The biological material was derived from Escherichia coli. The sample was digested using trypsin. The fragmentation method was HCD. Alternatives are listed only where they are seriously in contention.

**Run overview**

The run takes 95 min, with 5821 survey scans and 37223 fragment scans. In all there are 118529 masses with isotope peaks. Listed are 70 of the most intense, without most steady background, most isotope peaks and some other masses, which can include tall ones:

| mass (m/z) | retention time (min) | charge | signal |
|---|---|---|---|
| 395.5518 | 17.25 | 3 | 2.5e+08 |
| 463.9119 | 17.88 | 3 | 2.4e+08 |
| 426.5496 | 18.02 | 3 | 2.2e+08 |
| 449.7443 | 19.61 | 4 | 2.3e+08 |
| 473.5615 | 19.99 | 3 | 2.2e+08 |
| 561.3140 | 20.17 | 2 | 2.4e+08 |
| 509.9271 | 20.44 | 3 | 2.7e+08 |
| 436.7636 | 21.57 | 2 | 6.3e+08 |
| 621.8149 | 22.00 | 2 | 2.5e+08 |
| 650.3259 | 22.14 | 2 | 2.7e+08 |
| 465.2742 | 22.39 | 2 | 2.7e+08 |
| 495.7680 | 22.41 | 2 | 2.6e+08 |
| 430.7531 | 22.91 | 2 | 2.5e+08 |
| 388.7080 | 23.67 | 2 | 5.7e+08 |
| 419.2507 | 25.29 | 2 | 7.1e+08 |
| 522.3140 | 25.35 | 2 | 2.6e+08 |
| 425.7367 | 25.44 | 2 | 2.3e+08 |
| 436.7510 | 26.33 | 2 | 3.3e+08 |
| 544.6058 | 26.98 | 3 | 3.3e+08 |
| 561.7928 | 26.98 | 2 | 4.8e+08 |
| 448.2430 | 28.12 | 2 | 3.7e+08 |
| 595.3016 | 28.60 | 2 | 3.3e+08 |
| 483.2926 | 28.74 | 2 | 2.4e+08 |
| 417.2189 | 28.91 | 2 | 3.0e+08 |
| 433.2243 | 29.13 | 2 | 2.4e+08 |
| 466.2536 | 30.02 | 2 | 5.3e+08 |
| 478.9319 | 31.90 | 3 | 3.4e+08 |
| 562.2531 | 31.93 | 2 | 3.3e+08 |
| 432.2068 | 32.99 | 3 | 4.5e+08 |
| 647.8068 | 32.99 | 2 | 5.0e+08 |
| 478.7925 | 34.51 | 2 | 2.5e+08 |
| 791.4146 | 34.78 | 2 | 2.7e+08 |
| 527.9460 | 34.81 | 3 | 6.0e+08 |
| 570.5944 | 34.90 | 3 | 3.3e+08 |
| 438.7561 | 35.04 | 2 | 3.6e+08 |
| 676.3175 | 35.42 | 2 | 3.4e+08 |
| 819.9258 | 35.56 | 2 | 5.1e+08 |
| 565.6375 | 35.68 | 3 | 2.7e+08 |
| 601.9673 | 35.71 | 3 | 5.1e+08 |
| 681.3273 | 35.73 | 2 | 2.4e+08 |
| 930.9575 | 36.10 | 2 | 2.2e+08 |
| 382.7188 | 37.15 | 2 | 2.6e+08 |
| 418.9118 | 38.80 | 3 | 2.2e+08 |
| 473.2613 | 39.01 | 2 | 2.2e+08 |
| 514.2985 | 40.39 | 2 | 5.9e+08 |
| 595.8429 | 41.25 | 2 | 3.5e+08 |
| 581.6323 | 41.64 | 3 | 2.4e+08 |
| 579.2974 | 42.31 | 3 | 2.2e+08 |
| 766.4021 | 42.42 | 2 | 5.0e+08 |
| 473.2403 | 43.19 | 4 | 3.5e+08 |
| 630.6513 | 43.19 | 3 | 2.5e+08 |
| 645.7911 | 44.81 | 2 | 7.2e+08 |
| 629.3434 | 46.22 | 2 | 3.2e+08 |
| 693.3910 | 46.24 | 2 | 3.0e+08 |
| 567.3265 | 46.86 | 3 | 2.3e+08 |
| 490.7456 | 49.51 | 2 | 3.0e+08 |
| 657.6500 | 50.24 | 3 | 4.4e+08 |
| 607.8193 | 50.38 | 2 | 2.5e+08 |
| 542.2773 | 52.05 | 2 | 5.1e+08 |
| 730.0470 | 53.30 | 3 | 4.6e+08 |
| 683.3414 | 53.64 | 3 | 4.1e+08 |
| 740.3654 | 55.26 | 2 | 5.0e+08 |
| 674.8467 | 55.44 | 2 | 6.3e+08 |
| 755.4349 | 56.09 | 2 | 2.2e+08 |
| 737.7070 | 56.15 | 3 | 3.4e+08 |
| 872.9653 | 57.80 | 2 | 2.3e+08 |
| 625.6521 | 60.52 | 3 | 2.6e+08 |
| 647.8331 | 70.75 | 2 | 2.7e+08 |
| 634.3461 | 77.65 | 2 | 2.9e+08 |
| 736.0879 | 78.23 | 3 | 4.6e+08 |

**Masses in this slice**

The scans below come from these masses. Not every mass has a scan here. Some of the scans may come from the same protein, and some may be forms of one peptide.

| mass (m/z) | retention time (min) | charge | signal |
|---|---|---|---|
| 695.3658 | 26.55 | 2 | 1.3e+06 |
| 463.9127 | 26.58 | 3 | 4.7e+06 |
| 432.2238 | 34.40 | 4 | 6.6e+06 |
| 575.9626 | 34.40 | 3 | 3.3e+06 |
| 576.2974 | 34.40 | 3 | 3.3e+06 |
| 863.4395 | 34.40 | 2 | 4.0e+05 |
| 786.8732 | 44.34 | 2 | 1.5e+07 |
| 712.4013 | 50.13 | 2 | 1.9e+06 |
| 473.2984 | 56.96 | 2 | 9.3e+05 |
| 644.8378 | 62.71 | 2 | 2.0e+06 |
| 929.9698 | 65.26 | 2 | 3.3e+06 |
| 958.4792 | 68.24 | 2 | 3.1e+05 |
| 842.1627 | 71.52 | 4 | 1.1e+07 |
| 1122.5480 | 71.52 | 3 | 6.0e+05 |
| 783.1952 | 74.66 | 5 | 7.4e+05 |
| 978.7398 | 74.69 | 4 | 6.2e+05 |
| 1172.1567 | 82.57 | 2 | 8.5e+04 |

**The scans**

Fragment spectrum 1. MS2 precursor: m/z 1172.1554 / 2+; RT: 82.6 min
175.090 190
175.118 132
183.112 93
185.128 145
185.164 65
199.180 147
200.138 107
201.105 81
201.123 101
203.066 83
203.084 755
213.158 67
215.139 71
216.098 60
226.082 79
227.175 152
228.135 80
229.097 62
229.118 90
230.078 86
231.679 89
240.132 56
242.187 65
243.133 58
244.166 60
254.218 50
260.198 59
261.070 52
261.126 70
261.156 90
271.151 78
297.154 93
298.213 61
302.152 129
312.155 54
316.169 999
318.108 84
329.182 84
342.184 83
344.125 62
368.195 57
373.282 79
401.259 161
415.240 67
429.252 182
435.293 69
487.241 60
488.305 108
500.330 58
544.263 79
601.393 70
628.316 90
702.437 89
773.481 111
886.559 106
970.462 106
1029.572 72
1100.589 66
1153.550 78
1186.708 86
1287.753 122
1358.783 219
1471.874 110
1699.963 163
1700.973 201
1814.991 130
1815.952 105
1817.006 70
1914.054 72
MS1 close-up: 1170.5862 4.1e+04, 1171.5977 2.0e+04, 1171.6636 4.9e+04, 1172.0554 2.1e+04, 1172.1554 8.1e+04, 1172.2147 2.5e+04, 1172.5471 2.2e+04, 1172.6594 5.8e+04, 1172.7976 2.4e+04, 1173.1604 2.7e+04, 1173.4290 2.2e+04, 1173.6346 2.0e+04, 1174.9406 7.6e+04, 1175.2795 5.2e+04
Shortlist:
1. MALIVDPMLATGGSVIATIDLLK picked at isotope +1: 99%
What each peak is: y2 at 260.198, y3 at 373.282, y4 at 488.305, y5 at 601.393, y6 at 702.437, y7 at 773.481, y8 at 886.559, y12 at 1186.708, y13 at 1287.753, y14 at 1358.783, y15 at 1471.874, y17 at 1699.963, y18 at 1814.991, y19 at 1914.054, b2 at 203.084, b3 at 316.169, b4 at 429.252, y2-H2O at 242.187, a2 at 175.090, a4 at 401.259, int. AL at 185.128, int. IV-CO at 185.164, int. LI-CO at 199.180, int. ID-CO at 201.123, int. IV at 213.158, int. TI at 215.139, int. TGG at 216.098, int. LI at 227.175, int. ID at 229.118, int. ALI at 298.213, int. VDP at 312.155, int. PML at 342.184, int. DPM at 344.125, y17 iso1 at 1700.973

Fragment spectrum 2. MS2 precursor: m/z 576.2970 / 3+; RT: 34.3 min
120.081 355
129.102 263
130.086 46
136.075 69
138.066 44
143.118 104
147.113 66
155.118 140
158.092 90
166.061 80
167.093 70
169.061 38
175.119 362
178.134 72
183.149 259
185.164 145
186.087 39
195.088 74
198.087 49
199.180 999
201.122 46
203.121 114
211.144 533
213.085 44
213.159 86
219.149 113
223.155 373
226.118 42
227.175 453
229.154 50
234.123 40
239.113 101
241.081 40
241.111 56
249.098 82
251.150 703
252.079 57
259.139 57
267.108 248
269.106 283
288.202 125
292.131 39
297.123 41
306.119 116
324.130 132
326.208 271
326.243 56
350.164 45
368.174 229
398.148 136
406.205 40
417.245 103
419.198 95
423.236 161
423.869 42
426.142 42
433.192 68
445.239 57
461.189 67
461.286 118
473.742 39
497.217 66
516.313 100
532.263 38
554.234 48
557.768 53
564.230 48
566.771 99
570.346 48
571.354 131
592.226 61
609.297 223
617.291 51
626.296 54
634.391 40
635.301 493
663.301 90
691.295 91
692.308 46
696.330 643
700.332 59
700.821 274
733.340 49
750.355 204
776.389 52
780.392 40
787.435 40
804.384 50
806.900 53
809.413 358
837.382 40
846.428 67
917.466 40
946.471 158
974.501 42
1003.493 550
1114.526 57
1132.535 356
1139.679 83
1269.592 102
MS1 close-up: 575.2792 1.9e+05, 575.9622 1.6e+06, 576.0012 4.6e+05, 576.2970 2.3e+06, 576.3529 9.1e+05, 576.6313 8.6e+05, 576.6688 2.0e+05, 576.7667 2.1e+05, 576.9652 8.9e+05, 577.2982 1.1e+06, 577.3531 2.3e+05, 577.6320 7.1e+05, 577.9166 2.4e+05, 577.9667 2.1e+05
Shortlist:
1. IIVMHEGHLSGEFTR picked at isotope +1: 99%
What each peak is: y1 at 175.119, y3 at 423.236, y5 at 609.297, y6 at 696.330, y7 at 809.413, y8 at 946.471, y8++ at 473.742, y9 at 1003.493, y10 at 1132.535, y10++ at 566.771, y11 at 1269.592, y11++ at 635.301, y12++ at 700.821, y13++ at 750.355, y14++ at 806.900, b2 at 227.175, b3 at 326.243, b8 at 917.466, b14++ at 776.389, y1-NH3 at 158.092, y2-NH3 at 259.139, y3-NH3 at 406.205, y10-H2O at 1114.526, y10-H2O++ at 557.768, y11-H2O++ at 626.296, y12-NH3++ at 692.308, a2 at 199.180, int. GH-CO at 167.093, int. IV-CO at 185.164, int. GH at 195.088, int. LS at 201.122, int. IV at 213.159, int. HL-CO at 223.155, int. HE-CO at 239.113, int. MH-CO at 241.111, int. HE-H2O at 249.098, int. HL at 251.150, int. HE at 267.108, int. MH at 269.106, int. HEG-H2O at 306.119, int. HEG at 324.130, int. VMH at 368.174, int. MHE at 398.148, int. HEGH at 461.189, int. VMHE at 497.217, imm. F at 120.081

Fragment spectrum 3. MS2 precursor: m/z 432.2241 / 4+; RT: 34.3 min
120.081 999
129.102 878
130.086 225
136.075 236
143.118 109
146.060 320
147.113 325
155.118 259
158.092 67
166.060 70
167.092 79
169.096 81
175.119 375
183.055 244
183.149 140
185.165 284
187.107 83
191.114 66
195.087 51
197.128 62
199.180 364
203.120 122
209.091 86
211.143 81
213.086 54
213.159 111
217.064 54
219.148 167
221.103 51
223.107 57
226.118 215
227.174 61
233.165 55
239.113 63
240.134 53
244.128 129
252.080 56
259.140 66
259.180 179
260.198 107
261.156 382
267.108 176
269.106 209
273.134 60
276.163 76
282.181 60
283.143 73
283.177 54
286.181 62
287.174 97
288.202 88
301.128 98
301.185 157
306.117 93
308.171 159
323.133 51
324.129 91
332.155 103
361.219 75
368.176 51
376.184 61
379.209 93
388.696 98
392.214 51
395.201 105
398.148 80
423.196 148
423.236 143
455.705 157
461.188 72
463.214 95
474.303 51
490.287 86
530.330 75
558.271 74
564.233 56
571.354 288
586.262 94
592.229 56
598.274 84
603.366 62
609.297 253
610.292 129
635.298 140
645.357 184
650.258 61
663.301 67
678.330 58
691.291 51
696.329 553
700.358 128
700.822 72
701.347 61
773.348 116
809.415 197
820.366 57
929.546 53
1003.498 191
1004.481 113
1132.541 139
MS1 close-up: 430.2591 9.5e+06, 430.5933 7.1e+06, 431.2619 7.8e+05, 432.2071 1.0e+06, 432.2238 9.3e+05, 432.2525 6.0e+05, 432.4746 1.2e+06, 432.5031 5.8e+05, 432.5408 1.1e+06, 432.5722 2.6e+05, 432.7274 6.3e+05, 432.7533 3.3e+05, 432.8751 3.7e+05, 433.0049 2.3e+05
Shortlist:
1. IIVMHEGHLSGEFTR: 99%
What each peak is: y1 at 175.119, y2 at 276.163, y3 at 423.236, y5 at 609.297, y6 at 696.329, y7 at 809.415, y9 at 1003.498, y10 at 1132.541, y11++ at 635.298, y12++ at 700.822, b2 at 227.174, y1-NH3 at 158.092, y2-NH3 at 259.140, y6-H2O at 678.330, a2 at 199.180, int. HEG-H2O at 306.117, int. GHL at 308.171, int. HEG at 324.129, int. VMH at 368.176, int. GHLS at 395.201, int. MHE at 398.148, int. HEGH at 461.188, imm. F at 120.081

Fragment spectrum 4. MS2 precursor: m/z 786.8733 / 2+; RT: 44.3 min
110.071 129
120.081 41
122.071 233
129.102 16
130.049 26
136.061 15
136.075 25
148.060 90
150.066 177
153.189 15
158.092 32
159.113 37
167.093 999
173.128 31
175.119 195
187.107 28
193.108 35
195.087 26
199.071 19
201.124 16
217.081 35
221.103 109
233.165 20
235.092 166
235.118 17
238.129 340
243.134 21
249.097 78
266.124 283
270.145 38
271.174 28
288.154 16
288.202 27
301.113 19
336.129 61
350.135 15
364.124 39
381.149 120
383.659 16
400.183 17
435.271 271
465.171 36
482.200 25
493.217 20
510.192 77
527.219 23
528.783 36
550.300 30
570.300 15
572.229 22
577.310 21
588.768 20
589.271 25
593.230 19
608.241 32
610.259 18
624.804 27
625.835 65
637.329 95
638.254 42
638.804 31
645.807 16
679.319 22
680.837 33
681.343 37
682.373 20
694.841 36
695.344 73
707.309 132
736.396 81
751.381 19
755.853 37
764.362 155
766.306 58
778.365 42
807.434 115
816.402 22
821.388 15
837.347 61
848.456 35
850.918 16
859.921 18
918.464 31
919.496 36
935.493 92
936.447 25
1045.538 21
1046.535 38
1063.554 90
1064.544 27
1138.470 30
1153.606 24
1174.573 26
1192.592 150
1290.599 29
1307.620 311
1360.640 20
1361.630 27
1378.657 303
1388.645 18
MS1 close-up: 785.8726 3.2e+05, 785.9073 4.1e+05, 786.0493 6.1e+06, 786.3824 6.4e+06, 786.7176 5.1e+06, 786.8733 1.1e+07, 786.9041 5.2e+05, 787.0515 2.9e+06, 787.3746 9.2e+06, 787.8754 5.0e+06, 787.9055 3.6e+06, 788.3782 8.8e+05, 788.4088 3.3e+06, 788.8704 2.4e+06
Shortlist:
1. H[Carbamidomethyl]ADEQQAVSDFIR: 50%
2. [Carbamidomethyl]-HADEQQAVSDFIR: 40%
These differ only in where the modification sits.
What each peak is (best match): y1 at 175.119, y2 at 288.202, y3 at 435.271, y4 at 550.300, y5 at 637.329, y6 at 736.396, y7 at 807.434, y8 at 935.493, y9 at 1063.554, y10 at 1192.592, y11 at 1307.620, y12 at 1378.657, b2 at 266.124, b3 at 381.149, b4 at 510.192, b5 at 638.254, b6 at 766.306, b6++ at 383.659, b7 at 837.347, b10 at 1138.470, y1-NH3 at 158.092, y2-NH3 at 271.174, y8-NH3 at 918.464, y9-H2O at 1045.538, y10-H2O at 1174.573, y11-NH3 at 1290.599, y11-NH3++ at 645.807, y12-H2O at 1360.640, y12-NH3 at 1361.630, a1 at 167.093, a2 at 238.129, a4 at 482.200, a5 at 610.259, precursor-NH3++ at 778.365, int. VS-CO at 159.113, int. VS at 187.107, int. SDF at 350.135, imm. H at 110.071, imm. F at 120.081

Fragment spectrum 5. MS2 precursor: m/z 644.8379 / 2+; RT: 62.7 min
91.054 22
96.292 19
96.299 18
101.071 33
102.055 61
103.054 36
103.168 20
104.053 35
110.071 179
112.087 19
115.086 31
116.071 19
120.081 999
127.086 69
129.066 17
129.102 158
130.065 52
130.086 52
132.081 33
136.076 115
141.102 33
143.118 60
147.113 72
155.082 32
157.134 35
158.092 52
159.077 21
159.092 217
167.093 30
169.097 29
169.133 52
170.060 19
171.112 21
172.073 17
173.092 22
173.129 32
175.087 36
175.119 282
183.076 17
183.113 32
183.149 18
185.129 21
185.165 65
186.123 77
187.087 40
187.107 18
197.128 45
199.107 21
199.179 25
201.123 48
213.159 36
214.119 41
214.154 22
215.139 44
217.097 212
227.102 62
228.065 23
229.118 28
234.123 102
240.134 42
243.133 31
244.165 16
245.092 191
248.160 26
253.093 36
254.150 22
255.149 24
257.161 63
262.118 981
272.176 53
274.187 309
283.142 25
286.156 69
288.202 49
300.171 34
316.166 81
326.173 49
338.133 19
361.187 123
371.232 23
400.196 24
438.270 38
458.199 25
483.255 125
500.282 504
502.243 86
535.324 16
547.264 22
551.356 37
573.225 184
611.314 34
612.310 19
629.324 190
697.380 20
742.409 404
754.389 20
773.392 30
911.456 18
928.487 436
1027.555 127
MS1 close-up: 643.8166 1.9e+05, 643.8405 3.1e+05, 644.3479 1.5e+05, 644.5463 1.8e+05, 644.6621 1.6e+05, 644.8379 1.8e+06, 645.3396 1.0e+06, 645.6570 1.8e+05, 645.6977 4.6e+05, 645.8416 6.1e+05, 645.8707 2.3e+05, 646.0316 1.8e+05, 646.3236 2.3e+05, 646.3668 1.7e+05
Shortlist:
1. FNVWLEPEVR: 99%
What each peak is: y1 at 175.119, y2 at 274.187, y4 at 500.282, y5 at 629.324, y6 at 742.409, y7 at 928.487, y8 at 1027.555, b2 at 262.118, b3 at 361.187, b4 at 547.264, y1-NH3 at 158.092, y2-NH3 at 257.161, y4-NH3 at 483.255, y5-H2O at 611.314, y7-NH3 at 911.456, b2-NH3 at 245.092, a2 at 234.123, int. NV-CO at 186.123, int. EP-CO at 199.107, int. EV-CO at 201.123, int. NV at 214.119, int. LE-CO at 215.139, int. EP at 227.102, int. EV at 229.118, int. LE at 243.133, int. WL-CO at 272.176, int. VW at 286.156, int. WL at 300.171, int. PEV at 326.173, int. NVW at 400.196, imm. E at 102.055, imm. R-NH3 at 112.087, imm. F at 120.081, imm. W at 159.092

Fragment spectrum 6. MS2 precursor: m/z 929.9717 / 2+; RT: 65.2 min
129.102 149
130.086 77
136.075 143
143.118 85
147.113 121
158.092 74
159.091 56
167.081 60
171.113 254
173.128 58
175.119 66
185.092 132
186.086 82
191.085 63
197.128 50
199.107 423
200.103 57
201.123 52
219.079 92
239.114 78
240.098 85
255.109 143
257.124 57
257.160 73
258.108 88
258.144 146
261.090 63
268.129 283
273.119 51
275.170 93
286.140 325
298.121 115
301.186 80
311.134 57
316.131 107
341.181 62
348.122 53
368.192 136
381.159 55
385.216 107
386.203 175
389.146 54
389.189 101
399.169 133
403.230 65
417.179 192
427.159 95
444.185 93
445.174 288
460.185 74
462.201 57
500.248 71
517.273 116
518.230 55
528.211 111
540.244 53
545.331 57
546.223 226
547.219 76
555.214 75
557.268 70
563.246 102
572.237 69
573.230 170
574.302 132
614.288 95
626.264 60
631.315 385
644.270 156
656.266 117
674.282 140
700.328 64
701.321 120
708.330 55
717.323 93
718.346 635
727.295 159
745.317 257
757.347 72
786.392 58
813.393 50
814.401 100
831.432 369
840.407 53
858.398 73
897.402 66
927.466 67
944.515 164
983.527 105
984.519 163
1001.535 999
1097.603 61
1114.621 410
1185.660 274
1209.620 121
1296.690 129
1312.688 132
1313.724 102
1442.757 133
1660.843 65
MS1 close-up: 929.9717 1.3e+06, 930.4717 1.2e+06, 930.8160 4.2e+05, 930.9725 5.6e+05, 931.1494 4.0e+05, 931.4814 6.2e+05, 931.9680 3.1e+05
Shortlist:
1. TPSMEQAIGLLSGGNQQK: 99%
What each peak is: y1 at 147.113, y2 at 275.170, y3 at 403.230, y4 at 517.273, y6 at 631.315, y7 at 718.346, y8 at 831.432, y9 at 944.515, y10 at 1001.535, y11 at 1114.621, y12 at 1185.660, y13 at 1313.724, y14 at 1442.757, y16 at 1660.843, b2 at 199.107, b3 at 286.140, b4 at 417.179, b5 at 546.223, b6 at 674.282, b7 at 745.317, b8 at 858.398, y1-H2O at 129.102, y1-NH3 at 130.086, y2-H2O at 257.160, y3-NH3 at 386.203, y4-NH3 at 500.248, y5-NH3 at 557.268, y6-NH3 at 614.288, y7-NH3 at 701.321, y8-NH3 at 814.401, y10-H2O at 983.527, y10-NH3 at 984.519, y11-NH3 at 1097.603, y13-NH3 at 1296.690, b3-H2O at 268.129, b4-H2O at 399.169, b5-H2O at 528.211, b6-H2O at 656.266, a2 at 171.113, a3 at 258.144, a5 at 518.230, a7 at 717.323, int. PS-H2O at 167.081, int. LS-CO at 173.128, int. PS at 185.092, int. SM-CO at 191.085, int. QA at 200.103, int. LS at 201.123, int. SM at 219.079, int. EQ-H2O at 240.098, int. QQ at 257.124, int. EQ at 258.108, int. ME at 261.090, int. PSM-H2O at 298.121, int. PSM at 316.131, int. SME at 348.122, int. MEQ at 389.146, int. PSME at 445.174, int. MEQA at 460.185, int. PSMEQ at 573.230, int. PSMEQA at 644.270

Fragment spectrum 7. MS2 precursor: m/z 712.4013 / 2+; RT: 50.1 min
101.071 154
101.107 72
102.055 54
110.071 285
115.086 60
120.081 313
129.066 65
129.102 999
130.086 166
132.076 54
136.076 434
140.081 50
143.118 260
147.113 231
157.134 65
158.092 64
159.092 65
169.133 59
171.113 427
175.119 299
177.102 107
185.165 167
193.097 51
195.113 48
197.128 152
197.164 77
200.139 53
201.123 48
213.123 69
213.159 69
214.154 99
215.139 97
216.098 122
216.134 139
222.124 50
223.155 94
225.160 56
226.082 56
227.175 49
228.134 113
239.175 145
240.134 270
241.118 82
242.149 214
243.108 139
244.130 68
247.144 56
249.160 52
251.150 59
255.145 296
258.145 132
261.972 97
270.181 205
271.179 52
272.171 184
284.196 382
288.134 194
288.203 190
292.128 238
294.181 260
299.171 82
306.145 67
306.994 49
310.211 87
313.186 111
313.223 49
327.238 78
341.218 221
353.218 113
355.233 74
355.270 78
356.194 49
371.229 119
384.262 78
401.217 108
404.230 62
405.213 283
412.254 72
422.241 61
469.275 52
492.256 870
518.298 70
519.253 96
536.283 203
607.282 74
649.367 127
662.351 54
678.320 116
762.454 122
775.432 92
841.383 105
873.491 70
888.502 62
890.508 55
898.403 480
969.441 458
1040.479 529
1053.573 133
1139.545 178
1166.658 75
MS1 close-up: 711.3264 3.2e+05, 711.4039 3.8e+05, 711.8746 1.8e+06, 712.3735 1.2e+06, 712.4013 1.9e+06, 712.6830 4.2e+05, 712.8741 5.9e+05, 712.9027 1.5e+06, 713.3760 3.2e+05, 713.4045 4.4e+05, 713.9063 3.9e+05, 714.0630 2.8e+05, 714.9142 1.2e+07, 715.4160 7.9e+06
Shortlist:
1. KEIYQLINQFK: 99%
What each peak is: y1 at 147.113, y2 at 294.181, y3 at 422.241, y4 at 536.283, y5 at 649.367, y6 at 762.454, y7 at 890.508, y8 at 1053.573, y9 at 1166.658, b2 at 258.145, b3 at 371.229, b5 at 662.351, b6 at 775.432, y1-H2O at 129.102, y1-NH3 at 130.086, y3-H2O at 404.230, y3-NH3 at 405.213, y4-NH3 at 519.253, b2-H2O at 240.134, b2-NH3 at 241.118, b3-H2O at 353.218, a1 at 101.107, int. LIN at 341.218, int. QLI at 355.233, int. INQ at 356.194, int. QLIN at 469.275, int. IYQL at 518.298, imm. Q at 101.071, imm. E at 102.055, imm. F at 120.081, imm. Y at 136.076
Probably co-isolated: IGIVAAGYADGYPR/2 at m/z 711.87, with b2 at 171.113, y1 at 175.119, y2 at 272.171, b3 at 284.196, y4 at 492.256, y5 at 607.282, y6 at 678.320, y7 at 841.383, y8 at 898.403, y9 at 969.441, y10 at 1040.479, y11 at 1139.545

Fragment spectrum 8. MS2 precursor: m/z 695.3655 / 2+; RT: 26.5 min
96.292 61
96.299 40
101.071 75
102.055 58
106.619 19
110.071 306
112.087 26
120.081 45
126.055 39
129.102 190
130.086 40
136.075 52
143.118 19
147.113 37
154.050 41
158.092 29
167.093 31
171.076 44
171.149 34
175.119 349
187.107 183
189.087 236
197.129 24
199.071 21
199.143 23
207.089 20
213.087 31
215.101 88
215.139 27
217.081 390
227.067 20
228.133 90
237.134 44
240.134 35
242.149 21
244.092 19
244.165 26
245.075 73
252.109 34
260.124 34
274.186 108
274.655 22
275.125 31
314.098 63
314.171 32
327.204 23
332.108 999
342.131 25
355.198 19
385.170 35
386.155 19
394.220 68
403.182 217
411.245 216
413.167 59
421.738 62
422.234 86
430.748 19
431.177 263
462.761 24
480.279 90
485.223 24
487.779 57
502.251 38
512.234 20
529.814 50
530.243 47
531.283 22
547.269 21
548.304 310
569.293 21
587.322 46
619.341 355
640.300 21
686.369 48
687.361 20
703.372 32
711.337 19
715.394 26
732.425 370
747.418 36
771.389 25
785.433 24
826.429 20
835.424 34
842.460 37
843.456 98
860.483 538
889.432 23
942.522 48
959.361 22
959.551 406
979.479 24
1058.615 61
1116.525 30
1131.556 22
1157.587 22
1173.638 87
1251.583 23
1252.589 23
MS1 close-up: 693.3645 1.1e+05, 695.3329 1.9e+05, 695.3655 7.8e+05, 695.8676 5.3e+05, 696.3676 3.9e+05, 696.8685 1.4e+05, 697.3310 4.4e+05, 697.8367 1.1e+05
Shortlist:
1. SEDVVQLAHHVR: 99%
What each peak is: y1 at 175.119, y2 at 274.186, y3 at 411.245, y4 at 548.304, y5 at 619.341, y6 at 732.425, y7 at 860.483, y7++ at 430.748, y8 at 959.551, y8++ at 480.279, y9 at 1058.615, y9++ at 529.814, y10 at 1173.638, y10++ at 587.322, b2 at 217.081, b3 at 332.108, b4 at 431.177, b5 at 530.243, b7 at 771.389, b9 at 979.479, y1-NH3 at 158.092, y3-NH3 at 394.220, y6-NH3 at 715.394, y7-NH3 at 843.456, y7-NH3++ at 422.234, y8-NH3 at 942.522, b2-H2O at 199.071, b3-H2O at 314.098, b4-H2O at 413.167, b5-H2O at 512.234, a2 at 189.087, a4 at 403.182, a5 at 502.251, int. VV-CO at 171.149, int. DV-CO at 187.107, int. VV at 199.143, int. DV at 215.101, int. ED-H2O at 227.067, int. VQ at 228.133, int. HV at 237.134, int. QL at 242.149, int. ED at 245.075, int. HH at 275.125, int. DVV at 314.171, int. VVQ at 327.204, imm. Q at 101.071, imm. E at 102.055, imm. H at 110.071, imm. R-NH3 at 112.087

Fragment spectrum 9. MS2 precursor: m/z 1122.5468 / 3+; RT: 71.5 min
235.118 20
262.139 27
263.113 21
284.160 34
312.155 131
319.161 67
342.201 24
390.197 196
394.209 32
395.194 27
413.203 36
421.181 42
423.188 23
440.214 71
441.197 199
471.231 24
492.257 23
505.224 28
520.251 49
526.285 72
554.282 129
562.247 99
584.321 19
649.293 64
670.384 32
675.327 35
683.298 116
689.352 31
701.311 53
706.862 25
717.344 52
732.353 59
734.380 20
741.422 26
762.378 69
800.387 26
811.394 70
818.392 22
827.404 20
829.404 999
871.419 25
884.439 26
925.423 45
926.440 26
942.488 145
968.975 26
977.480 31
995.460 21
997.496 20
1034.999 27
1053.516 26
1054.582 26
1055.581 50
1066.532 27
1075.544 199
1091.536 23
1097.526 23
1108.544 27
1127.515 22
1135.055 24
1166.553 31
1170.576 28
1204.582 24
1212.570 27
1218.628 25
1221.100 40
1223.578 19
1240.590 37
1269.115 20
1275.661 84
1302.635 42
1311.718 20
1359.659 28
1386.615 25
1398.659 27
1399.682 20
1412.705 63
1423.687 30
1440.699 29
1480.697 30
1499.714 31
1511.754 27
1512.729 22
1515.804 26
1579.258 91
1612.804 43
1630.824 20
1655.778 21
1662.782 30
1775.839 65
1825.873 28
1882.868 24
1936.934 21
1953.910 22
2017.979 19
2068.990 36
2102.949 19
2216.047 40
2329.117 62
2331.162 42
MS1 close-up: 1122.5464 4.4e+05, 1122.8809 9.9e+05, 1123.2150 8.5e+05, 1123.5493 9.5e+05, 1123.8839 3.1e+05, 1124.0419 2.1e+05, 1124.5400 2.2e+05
Shortlist:
1. AHPDVELYTASIDQGLNEHGYIIPGLGDAGDK: 99%
What each peak is: y2 at 262.139, y3 at 319.161, y4 at 390.197, y5 at 505.224, y6 at 562.247, y7 at 675.327, y8 at 732.353, y9 at 829.404, y10 at 942.488, y11 at 1055.581, y12 at 1218.628, y13 at 1275.661, y14 at 1412.705, y14++ at 706.862, y16 at 1655.778, y20 at 2068.990, y20++ at 1034.999, y21++ at 1091.536, y22++ at 1135.055, y23++ at 1170.576, y24++ at 1221.100, y25++ at 1302.635, y27++ at 1423.687, y30++ at 1579.258, b4 at 421.181, b5 at 520.251, b6 at 649.293, b7 at 762.378, b10 at 1097.526, b18 at 1953.910, b22++ at 1212.570, b23++ at 1269.115, y9-H2O at 811.394, y19-NH3 at 1936.934, y19-NH3++ at 968.975, b11-H2O at 1166.553, a5 at 492.257, a7 at 734.380, int. HP at 235.118, int. PDV at 312.155, int. VEL at 342.201, int. YTAS at 423.188, int. PGLGD at 440.214, int. PDVE at 441.197, int. HGYI at 471.231, int. PDVEL at 554.282, int. PDVELY at 717.344

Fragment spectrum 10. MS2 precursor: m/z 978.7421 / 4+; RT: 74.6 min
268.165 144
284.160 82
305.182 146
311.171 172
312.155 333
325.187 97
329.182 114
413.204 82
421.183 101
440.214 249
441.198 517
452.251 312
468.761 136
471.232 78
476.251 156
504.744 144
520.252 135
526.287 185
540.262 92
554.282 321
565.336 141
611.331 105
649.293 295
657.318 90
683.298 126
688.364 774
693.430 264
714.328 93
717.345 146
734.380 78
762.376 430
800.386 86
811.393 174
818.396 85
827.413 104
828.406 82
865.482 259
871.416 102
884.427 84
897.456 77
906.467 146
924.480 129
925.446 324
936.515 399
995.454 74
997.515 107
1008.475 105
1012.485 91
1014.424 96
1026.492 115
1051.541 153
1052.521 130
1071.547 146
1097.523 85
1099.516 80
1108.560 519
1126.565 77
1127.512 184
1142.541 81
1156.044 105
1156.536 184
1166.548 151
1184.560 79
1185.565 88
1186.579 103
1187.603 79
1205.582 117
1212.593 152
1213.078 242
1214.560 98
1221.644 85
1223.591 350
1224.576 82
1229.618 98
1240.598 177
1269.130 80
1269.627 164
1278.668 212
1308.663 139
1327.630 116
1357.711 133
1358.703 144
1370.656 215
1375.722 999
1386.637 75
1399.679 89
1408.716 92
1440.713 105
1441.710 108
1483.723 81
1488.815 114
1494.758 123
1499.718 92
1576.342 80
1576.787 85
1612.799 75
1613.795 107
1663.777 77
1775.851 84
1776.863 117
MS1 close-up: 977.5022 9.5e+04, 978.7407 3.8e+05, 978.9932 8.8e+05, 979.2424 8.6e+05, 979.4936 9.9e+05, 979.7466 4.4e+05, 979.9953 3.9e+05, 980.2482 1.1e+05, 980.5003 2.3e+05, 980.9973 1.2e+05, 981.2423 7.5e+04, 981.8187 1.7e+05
Compared with scan 9, this peptide measures about 546.32 Da heavier. The peaks in common include scan 9's b4, b5, b6, b7, b10, b22++ and b23++. Moved by the same mass: that scan's y3 to 865.482 (y8 here), y4 to 936.515 (y9 here), y5 to 1051.541 (y10 here), y6 to 1108.560 (y11 here), y7 to 1221.644 (y12 here).
Shortlist:
1. AHPDVELYTASIDQGLNEHGYIIPGLGDAGDKIFGTK: 99%
What each peak is: y3 at 305.182, y4 at 452.251, y5 at 565.336, y6 at 693.430, y8 at 865.482, y9 at 936.515, y9++ at 468.761, y10 at 1051.541, y11 at 1108.560, y12 at 1221.644, y12++ at 611.331, y13 at 1278.668, y14 at 1375.722, y14++ at 688.364, y15 at 1488.815, b4 at 421.183, b5 at 520.252, b6 at 649.293, b7 at 762.376, b8 at 925.446, b9 at 1026.492, b10 at 1097.523, b11 at 1184.560, b21++ at 1156.044, b22++ at 1212.593, b23++ at 1269.130, y14-H2O at 1357.711, y14-NH3 at 1358.703, b9-H2O at 1008.475, b9-H2O++ at 504.744, b10-H2O++ at 540.262, b11-H2O at 1166.548, a7 at 734.380, int. IPG at 268.165, int. PDV at 312.155, int. PGLG at 325.187, int. PGLGD at 440.214, int. PDVE at 441.198, int. HGYI at 471.232, int. PDVEL at 554.282, int. PDVELY at 717.345, b21++ iso1 at 1156.536, b11 iso1 at 1185.565, b23++ iso1 at 1269.627

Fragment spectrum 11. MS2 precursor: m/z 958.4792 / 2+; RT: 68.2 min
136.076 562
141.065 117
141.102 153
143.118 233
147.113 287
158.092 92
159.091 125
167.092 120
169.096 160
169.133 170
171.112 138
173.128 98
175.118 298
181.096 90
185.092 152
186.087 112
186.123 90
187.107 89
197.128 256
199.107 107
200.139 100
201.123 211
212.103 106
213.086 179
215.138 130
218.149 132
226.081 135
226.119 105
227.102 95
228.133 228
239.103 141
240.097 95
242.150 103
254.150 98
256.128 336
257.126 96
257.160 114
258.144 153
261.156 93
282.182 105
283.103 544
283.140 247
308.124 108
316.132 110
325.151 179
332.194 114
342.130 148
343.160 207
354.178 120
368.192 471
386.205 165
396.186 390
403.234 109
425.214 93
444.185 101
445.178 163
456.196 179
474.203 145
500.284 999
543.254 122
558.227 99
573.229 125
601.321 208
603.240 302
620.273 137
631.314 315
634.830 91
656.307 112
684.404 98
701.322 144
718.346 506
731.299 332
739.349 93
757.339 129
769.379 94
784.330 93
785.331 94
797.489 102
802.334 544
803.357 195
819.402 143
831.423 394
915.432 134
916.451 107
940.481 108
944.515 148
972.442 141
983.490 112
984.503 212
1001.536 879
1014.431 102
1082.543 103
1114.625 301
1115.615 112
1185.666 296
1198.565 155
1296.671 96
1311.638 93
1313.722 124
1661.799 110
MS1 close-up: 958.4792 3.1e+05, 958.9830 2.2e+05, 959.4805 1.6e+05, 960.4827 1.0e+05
Compared with scan 6, this peptide measures about 57.01 Da heavier. The peaks in common include scan 6's y6, y7, y8, y9, y10, y11, y12 and y13. Moved by the same mass: scan 6's b2 to 256.128, b3 to 343.160, b4 to 474.203, b5 to 603.240, b6 to 731.299.
Shortlist:
1. [Carbamidomethyl]-TPSMEQAIGLLSGGNQQK: 75%
What each peak is: y1 at 147.113, y3 at 403.234, y6 at 631.314, y7 at 718.346, y8 at 831.423, y9 at 944.515, y10 at 1001.536, y11 at 1114.625, y12 at 1185.666, y13 at 1313.722, b2 at 256.128, b3 at 343.160, b4 at 474.203, b5 at 603.240, b6 at 731.299, b7 at 802.334, b8 at 915.432, b9 at 972.442, y2-H2O at 257.160, y2-NH3 at 258.144, y3-NH3 at 386.205, y7-NH3 at 701.322, y10-NH3 at 984.503, y13-NH3 at 1296.671, b3-H2O at 325.151, b4-H2O at 456.196, b7-H2O at 784.330, a2 at 228.133, int. AIG at 242.150, int. PSM at 316.132, int. PSME at 445.178, int. PSMEQ at 573.229, b7-H2O iso1 at 785.331

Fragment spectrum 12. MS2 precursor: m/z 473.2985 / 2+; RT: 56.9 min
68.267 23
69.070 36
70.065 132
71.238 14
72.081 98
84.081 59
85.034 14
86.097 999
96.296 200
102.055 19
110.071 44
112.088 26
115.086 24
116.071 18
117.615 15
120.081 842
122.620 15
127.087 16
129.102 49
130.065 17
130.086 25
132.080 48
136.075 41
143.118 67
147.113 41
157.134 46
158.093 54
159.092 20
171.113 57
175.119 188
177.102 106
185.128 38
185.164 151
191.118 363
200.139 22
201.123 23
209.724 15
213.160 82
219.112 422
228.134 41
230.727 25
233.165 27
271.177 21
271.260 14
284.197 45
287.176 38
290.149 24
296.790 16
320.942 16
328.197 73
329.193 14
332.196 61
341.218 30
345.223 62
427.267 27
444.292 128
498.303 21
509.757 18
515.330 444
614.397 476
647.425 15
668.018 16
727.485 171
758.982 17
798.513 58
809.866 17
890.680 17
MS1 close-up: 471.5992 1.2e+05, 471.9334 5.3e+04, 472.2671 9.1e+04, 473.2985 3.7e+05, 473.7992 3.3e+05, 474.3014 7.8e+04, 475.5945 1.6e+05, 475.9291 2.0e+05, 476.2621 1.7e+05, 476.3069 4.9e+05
Shortlist:
1. FAIVAVGLR: 99%
What each peak is: y1 at 175.119, y3 at 345.223, y4 at 444.292, y5 at 515.330, y6 at 614.397, y7 at 727.485, y8 at 798.513, b2 at 219.112, b3 at 332.196, y1-NH3 at 158.093, y2-NH3 at 271.177, y3-NH3 at 328.197, y4-NH3 at 427.267, y5-NH3 at 498.303, a2 at 191.118, int. VA-CO at 143.118, int. AI-CO at 157.134, int. VA at 171.113, int. AI at 185.128, int. IV-CO at 185.164, int. IV at 213.160, int. AVG at 228.134, int. AIV at 284.197, int. AVGL at 341.218, imm. V at 72.081, imm. L/I at 86.097, imm. R-NH3 at 112.088, imm. F at 120.081

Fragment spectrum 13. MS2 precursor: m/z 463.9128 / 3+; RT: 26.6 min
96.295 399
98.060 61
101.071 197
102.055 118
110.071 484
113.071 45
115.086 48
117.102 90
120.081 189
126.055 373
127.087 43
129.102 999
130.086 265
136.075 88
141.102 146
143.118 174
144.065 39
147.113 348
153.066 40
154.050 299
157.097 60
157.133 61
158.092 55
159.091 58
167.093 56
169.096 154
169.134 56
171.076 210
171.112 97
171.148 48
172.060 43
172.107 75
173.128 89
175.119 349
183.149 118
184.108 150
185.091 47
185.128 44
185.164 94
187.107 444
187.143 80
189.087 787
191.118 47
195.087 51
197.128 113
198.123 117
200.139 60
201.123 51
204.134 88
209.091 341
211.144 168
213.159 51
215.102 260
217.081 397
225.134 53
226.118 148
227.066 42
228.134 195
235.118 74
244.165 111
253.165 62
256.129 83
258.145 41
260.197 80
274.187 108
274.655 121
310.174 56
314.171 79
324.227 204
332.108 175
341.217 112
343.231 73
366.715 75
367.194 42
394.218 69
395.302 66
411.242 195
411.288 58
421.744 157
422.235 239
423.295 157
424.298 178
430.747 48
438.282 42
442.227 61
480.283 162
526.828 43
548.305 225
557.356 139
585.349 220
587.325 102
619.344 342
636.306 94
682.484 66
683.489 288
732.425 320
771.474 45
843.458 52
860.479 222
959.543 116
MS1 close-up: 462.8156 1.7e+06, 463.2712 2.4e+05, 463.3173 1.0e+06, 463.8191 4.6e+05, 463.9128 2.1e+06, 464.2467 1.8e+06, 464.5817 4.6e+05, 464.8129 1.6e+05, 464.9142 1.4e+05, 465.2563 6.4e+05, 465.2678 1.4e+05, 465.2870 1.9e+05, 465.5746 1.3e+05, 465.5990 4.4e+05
Same neutral mass as scan 8, in a different charge state and at about the same time. The peaks in common include that scan's y4, y5, y6, y7, y7++, y8, y8++ and y10++.
Shortlist:
1. SEDVVQLAHHVR: 99%
What each peak is: y1 at 175.119, y2 at 274.187, y3 at 411.242, y4 at 548.305, y4++ at 274.655, y5 at 619.344, y5++ at 310.174, y6 at 732.425, y6++ at 366.715, y7 at 860.479, y7++ at 430.747, y8 at 959.543, y8++ at 480.283, y10++ at 587.325, b2 at 217.081, b3 at 332.108, y1-NH3 at 158.092, y3-NH3 at 394.218, y7-NH3 at 843.458, y7-NH3++ at 422.235, a2 at 189.087, int. DVV at 314.171, int. VQL at 341.217, int. DVVQ at 442.227, imm. Q at 101.071, imm. E at 102.055, imm. H at 110.071

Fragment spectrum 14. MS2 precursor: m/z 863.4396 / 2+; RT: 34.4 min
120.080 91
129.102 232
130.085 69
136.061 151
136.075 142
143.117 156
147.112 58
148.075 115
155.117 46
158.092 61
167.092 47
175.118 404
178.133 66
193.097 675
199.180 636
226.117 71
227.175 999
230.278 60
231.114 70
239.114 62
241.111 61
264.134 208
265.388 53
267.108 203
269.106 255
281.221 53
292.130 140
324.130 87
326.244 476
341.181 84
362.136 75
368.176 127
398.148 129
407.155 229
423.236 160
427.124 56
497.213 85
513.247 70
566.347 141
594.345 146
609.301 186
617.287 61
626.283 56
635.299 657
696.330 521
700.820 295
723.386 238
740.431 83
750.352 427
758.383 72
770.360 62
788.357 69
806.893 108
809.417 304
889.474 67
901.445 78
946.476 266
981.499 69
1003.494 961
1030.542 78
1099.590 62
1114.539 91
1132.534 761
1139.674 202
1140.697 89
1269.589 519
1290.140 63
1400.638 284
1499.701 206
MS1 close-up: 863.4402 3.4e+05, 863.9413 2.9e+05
Same neutral mass as scan 3, in a different charge state and at about the same time. Shared peaks include scan 3's y3, y5, y6, y7, y9, y10, y11++ and y12++.
Shortlist:
1. IIVMHEGHLSGEFTR: 99%
What each peak is: y1 at 175.118, y3 at 423.236, y5 at 609.301, y6 at 696.330, y7 at 809.417, y8 at 946.476, y9 at 1003.494, y10 at 1132.534, y11 at 1269.589, y11++ at 635.299, y12 at 1400.638, y12++ at 700.820, y13 at 1499.701, y13++ at 750.352, y14++ at 806.893, b2 at 227.175, b3 at 326.244, b5 at 594.345, b6 at 723.386, b9 at 1030.542, y1-NH3 at 158.092, y10-H2O at 1114.539, a2 at 199.180, a5 at 566.347, int. VM at 231.114, int. HE-CO at 239.114, int. MH-CO at 241.111, int. HE at 267.108, int. MH at 269.106, int. HEG at 324.130, int. VMH at 368.176, int. MHE at 398.148, imm. F at 120.080

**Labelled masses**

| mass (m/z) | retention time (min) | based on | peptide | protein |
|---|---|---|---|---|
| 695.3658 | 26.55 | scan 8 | SEDVVQLAHHVR | murB |
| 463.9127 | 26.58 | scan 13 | SEDVVQLAHHVR | murB |
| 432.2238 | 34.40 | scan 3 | IIVMHEGHLSGEFTR | rbsA (or a close relative) |
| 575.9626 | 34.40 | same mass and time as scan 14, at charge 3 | IIVMHEGHLSGEFTR | rbsA (or a close relative) |
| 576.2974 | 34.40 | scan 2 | IIVMHEGHLSGEFTR picked at isotope +1 | rbsA (or a close relative) |
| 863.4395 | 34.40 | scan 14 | IIVMHEGHLSGEFTR | rbsA (or a close relative) |
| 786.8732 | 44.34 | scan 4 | H[Carbamidomethyl]ADEQQAVSDFIR (site uncertain) | rbsA (or a close relative) |
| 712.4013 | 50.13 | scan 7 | KEIYQLINQFK | rbsA (or a close relative) |
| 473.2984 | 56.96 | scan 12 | FAIVAVGLR | murB |
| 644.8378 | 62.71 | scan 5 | FNVWLEPEVR | murB |
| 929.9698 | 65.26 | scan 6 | TPSMEQAIGLLSGGNQQK | rbsA (or a close relative) |
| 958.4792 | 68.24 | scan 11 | [Carbamidomethyl]-TPSMEQAIGLLSGGNQQK (uncertain) | rbsA (or a close relative), if the peptide is right |
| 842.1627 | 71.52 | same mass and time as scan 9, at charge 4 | AHPDVELYTASIDQGLNEHGYIIPGLGDAGDK | upp |
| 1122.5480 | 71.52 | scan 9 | AHPDVELYTASIDQGLNEHGYIIPGLGDAGDK | upp |
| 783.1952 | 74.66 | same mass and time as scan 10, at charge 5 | AHPDVELYTASIDQGLNEHGYIIPGLGDAGDKIFGTK | upp |
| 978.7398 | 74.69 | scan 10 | AHPDVELYTASIDQGLNEHGYIIPGLGDAGDKIFGTK | upp |
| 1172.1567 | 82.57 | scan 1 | MALIVDPMLATGGSVIATIDLLK picked at isotope +1 | upp |

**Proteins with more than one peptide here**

- Scans 1, 9 and 10: 3 peptides of Uracil phosphoribosyltransferase (upp, P0A8F2). These scans cover residues 125-147 and 172-208 of its 208 residues.
- Scans 2, 3, 4, 6, 7 and 14: 4 peptides of Ribose import ATP-binding protein RbsA (rbsA, P04983). These scans cover residues 368-380, 386-403, 432-442 and 465-479 of its 501 residues. Each could also come from a close relative. Scan 11 may belong here too.
- Scans 5, 8, 12 and 13: 3 peptides of UDP-N-acetylenolpyruvoylglucosamine reductase (murB, Q8X711). These scans cover residues 171-179, 300-311 and 318-327 of its 342 residues.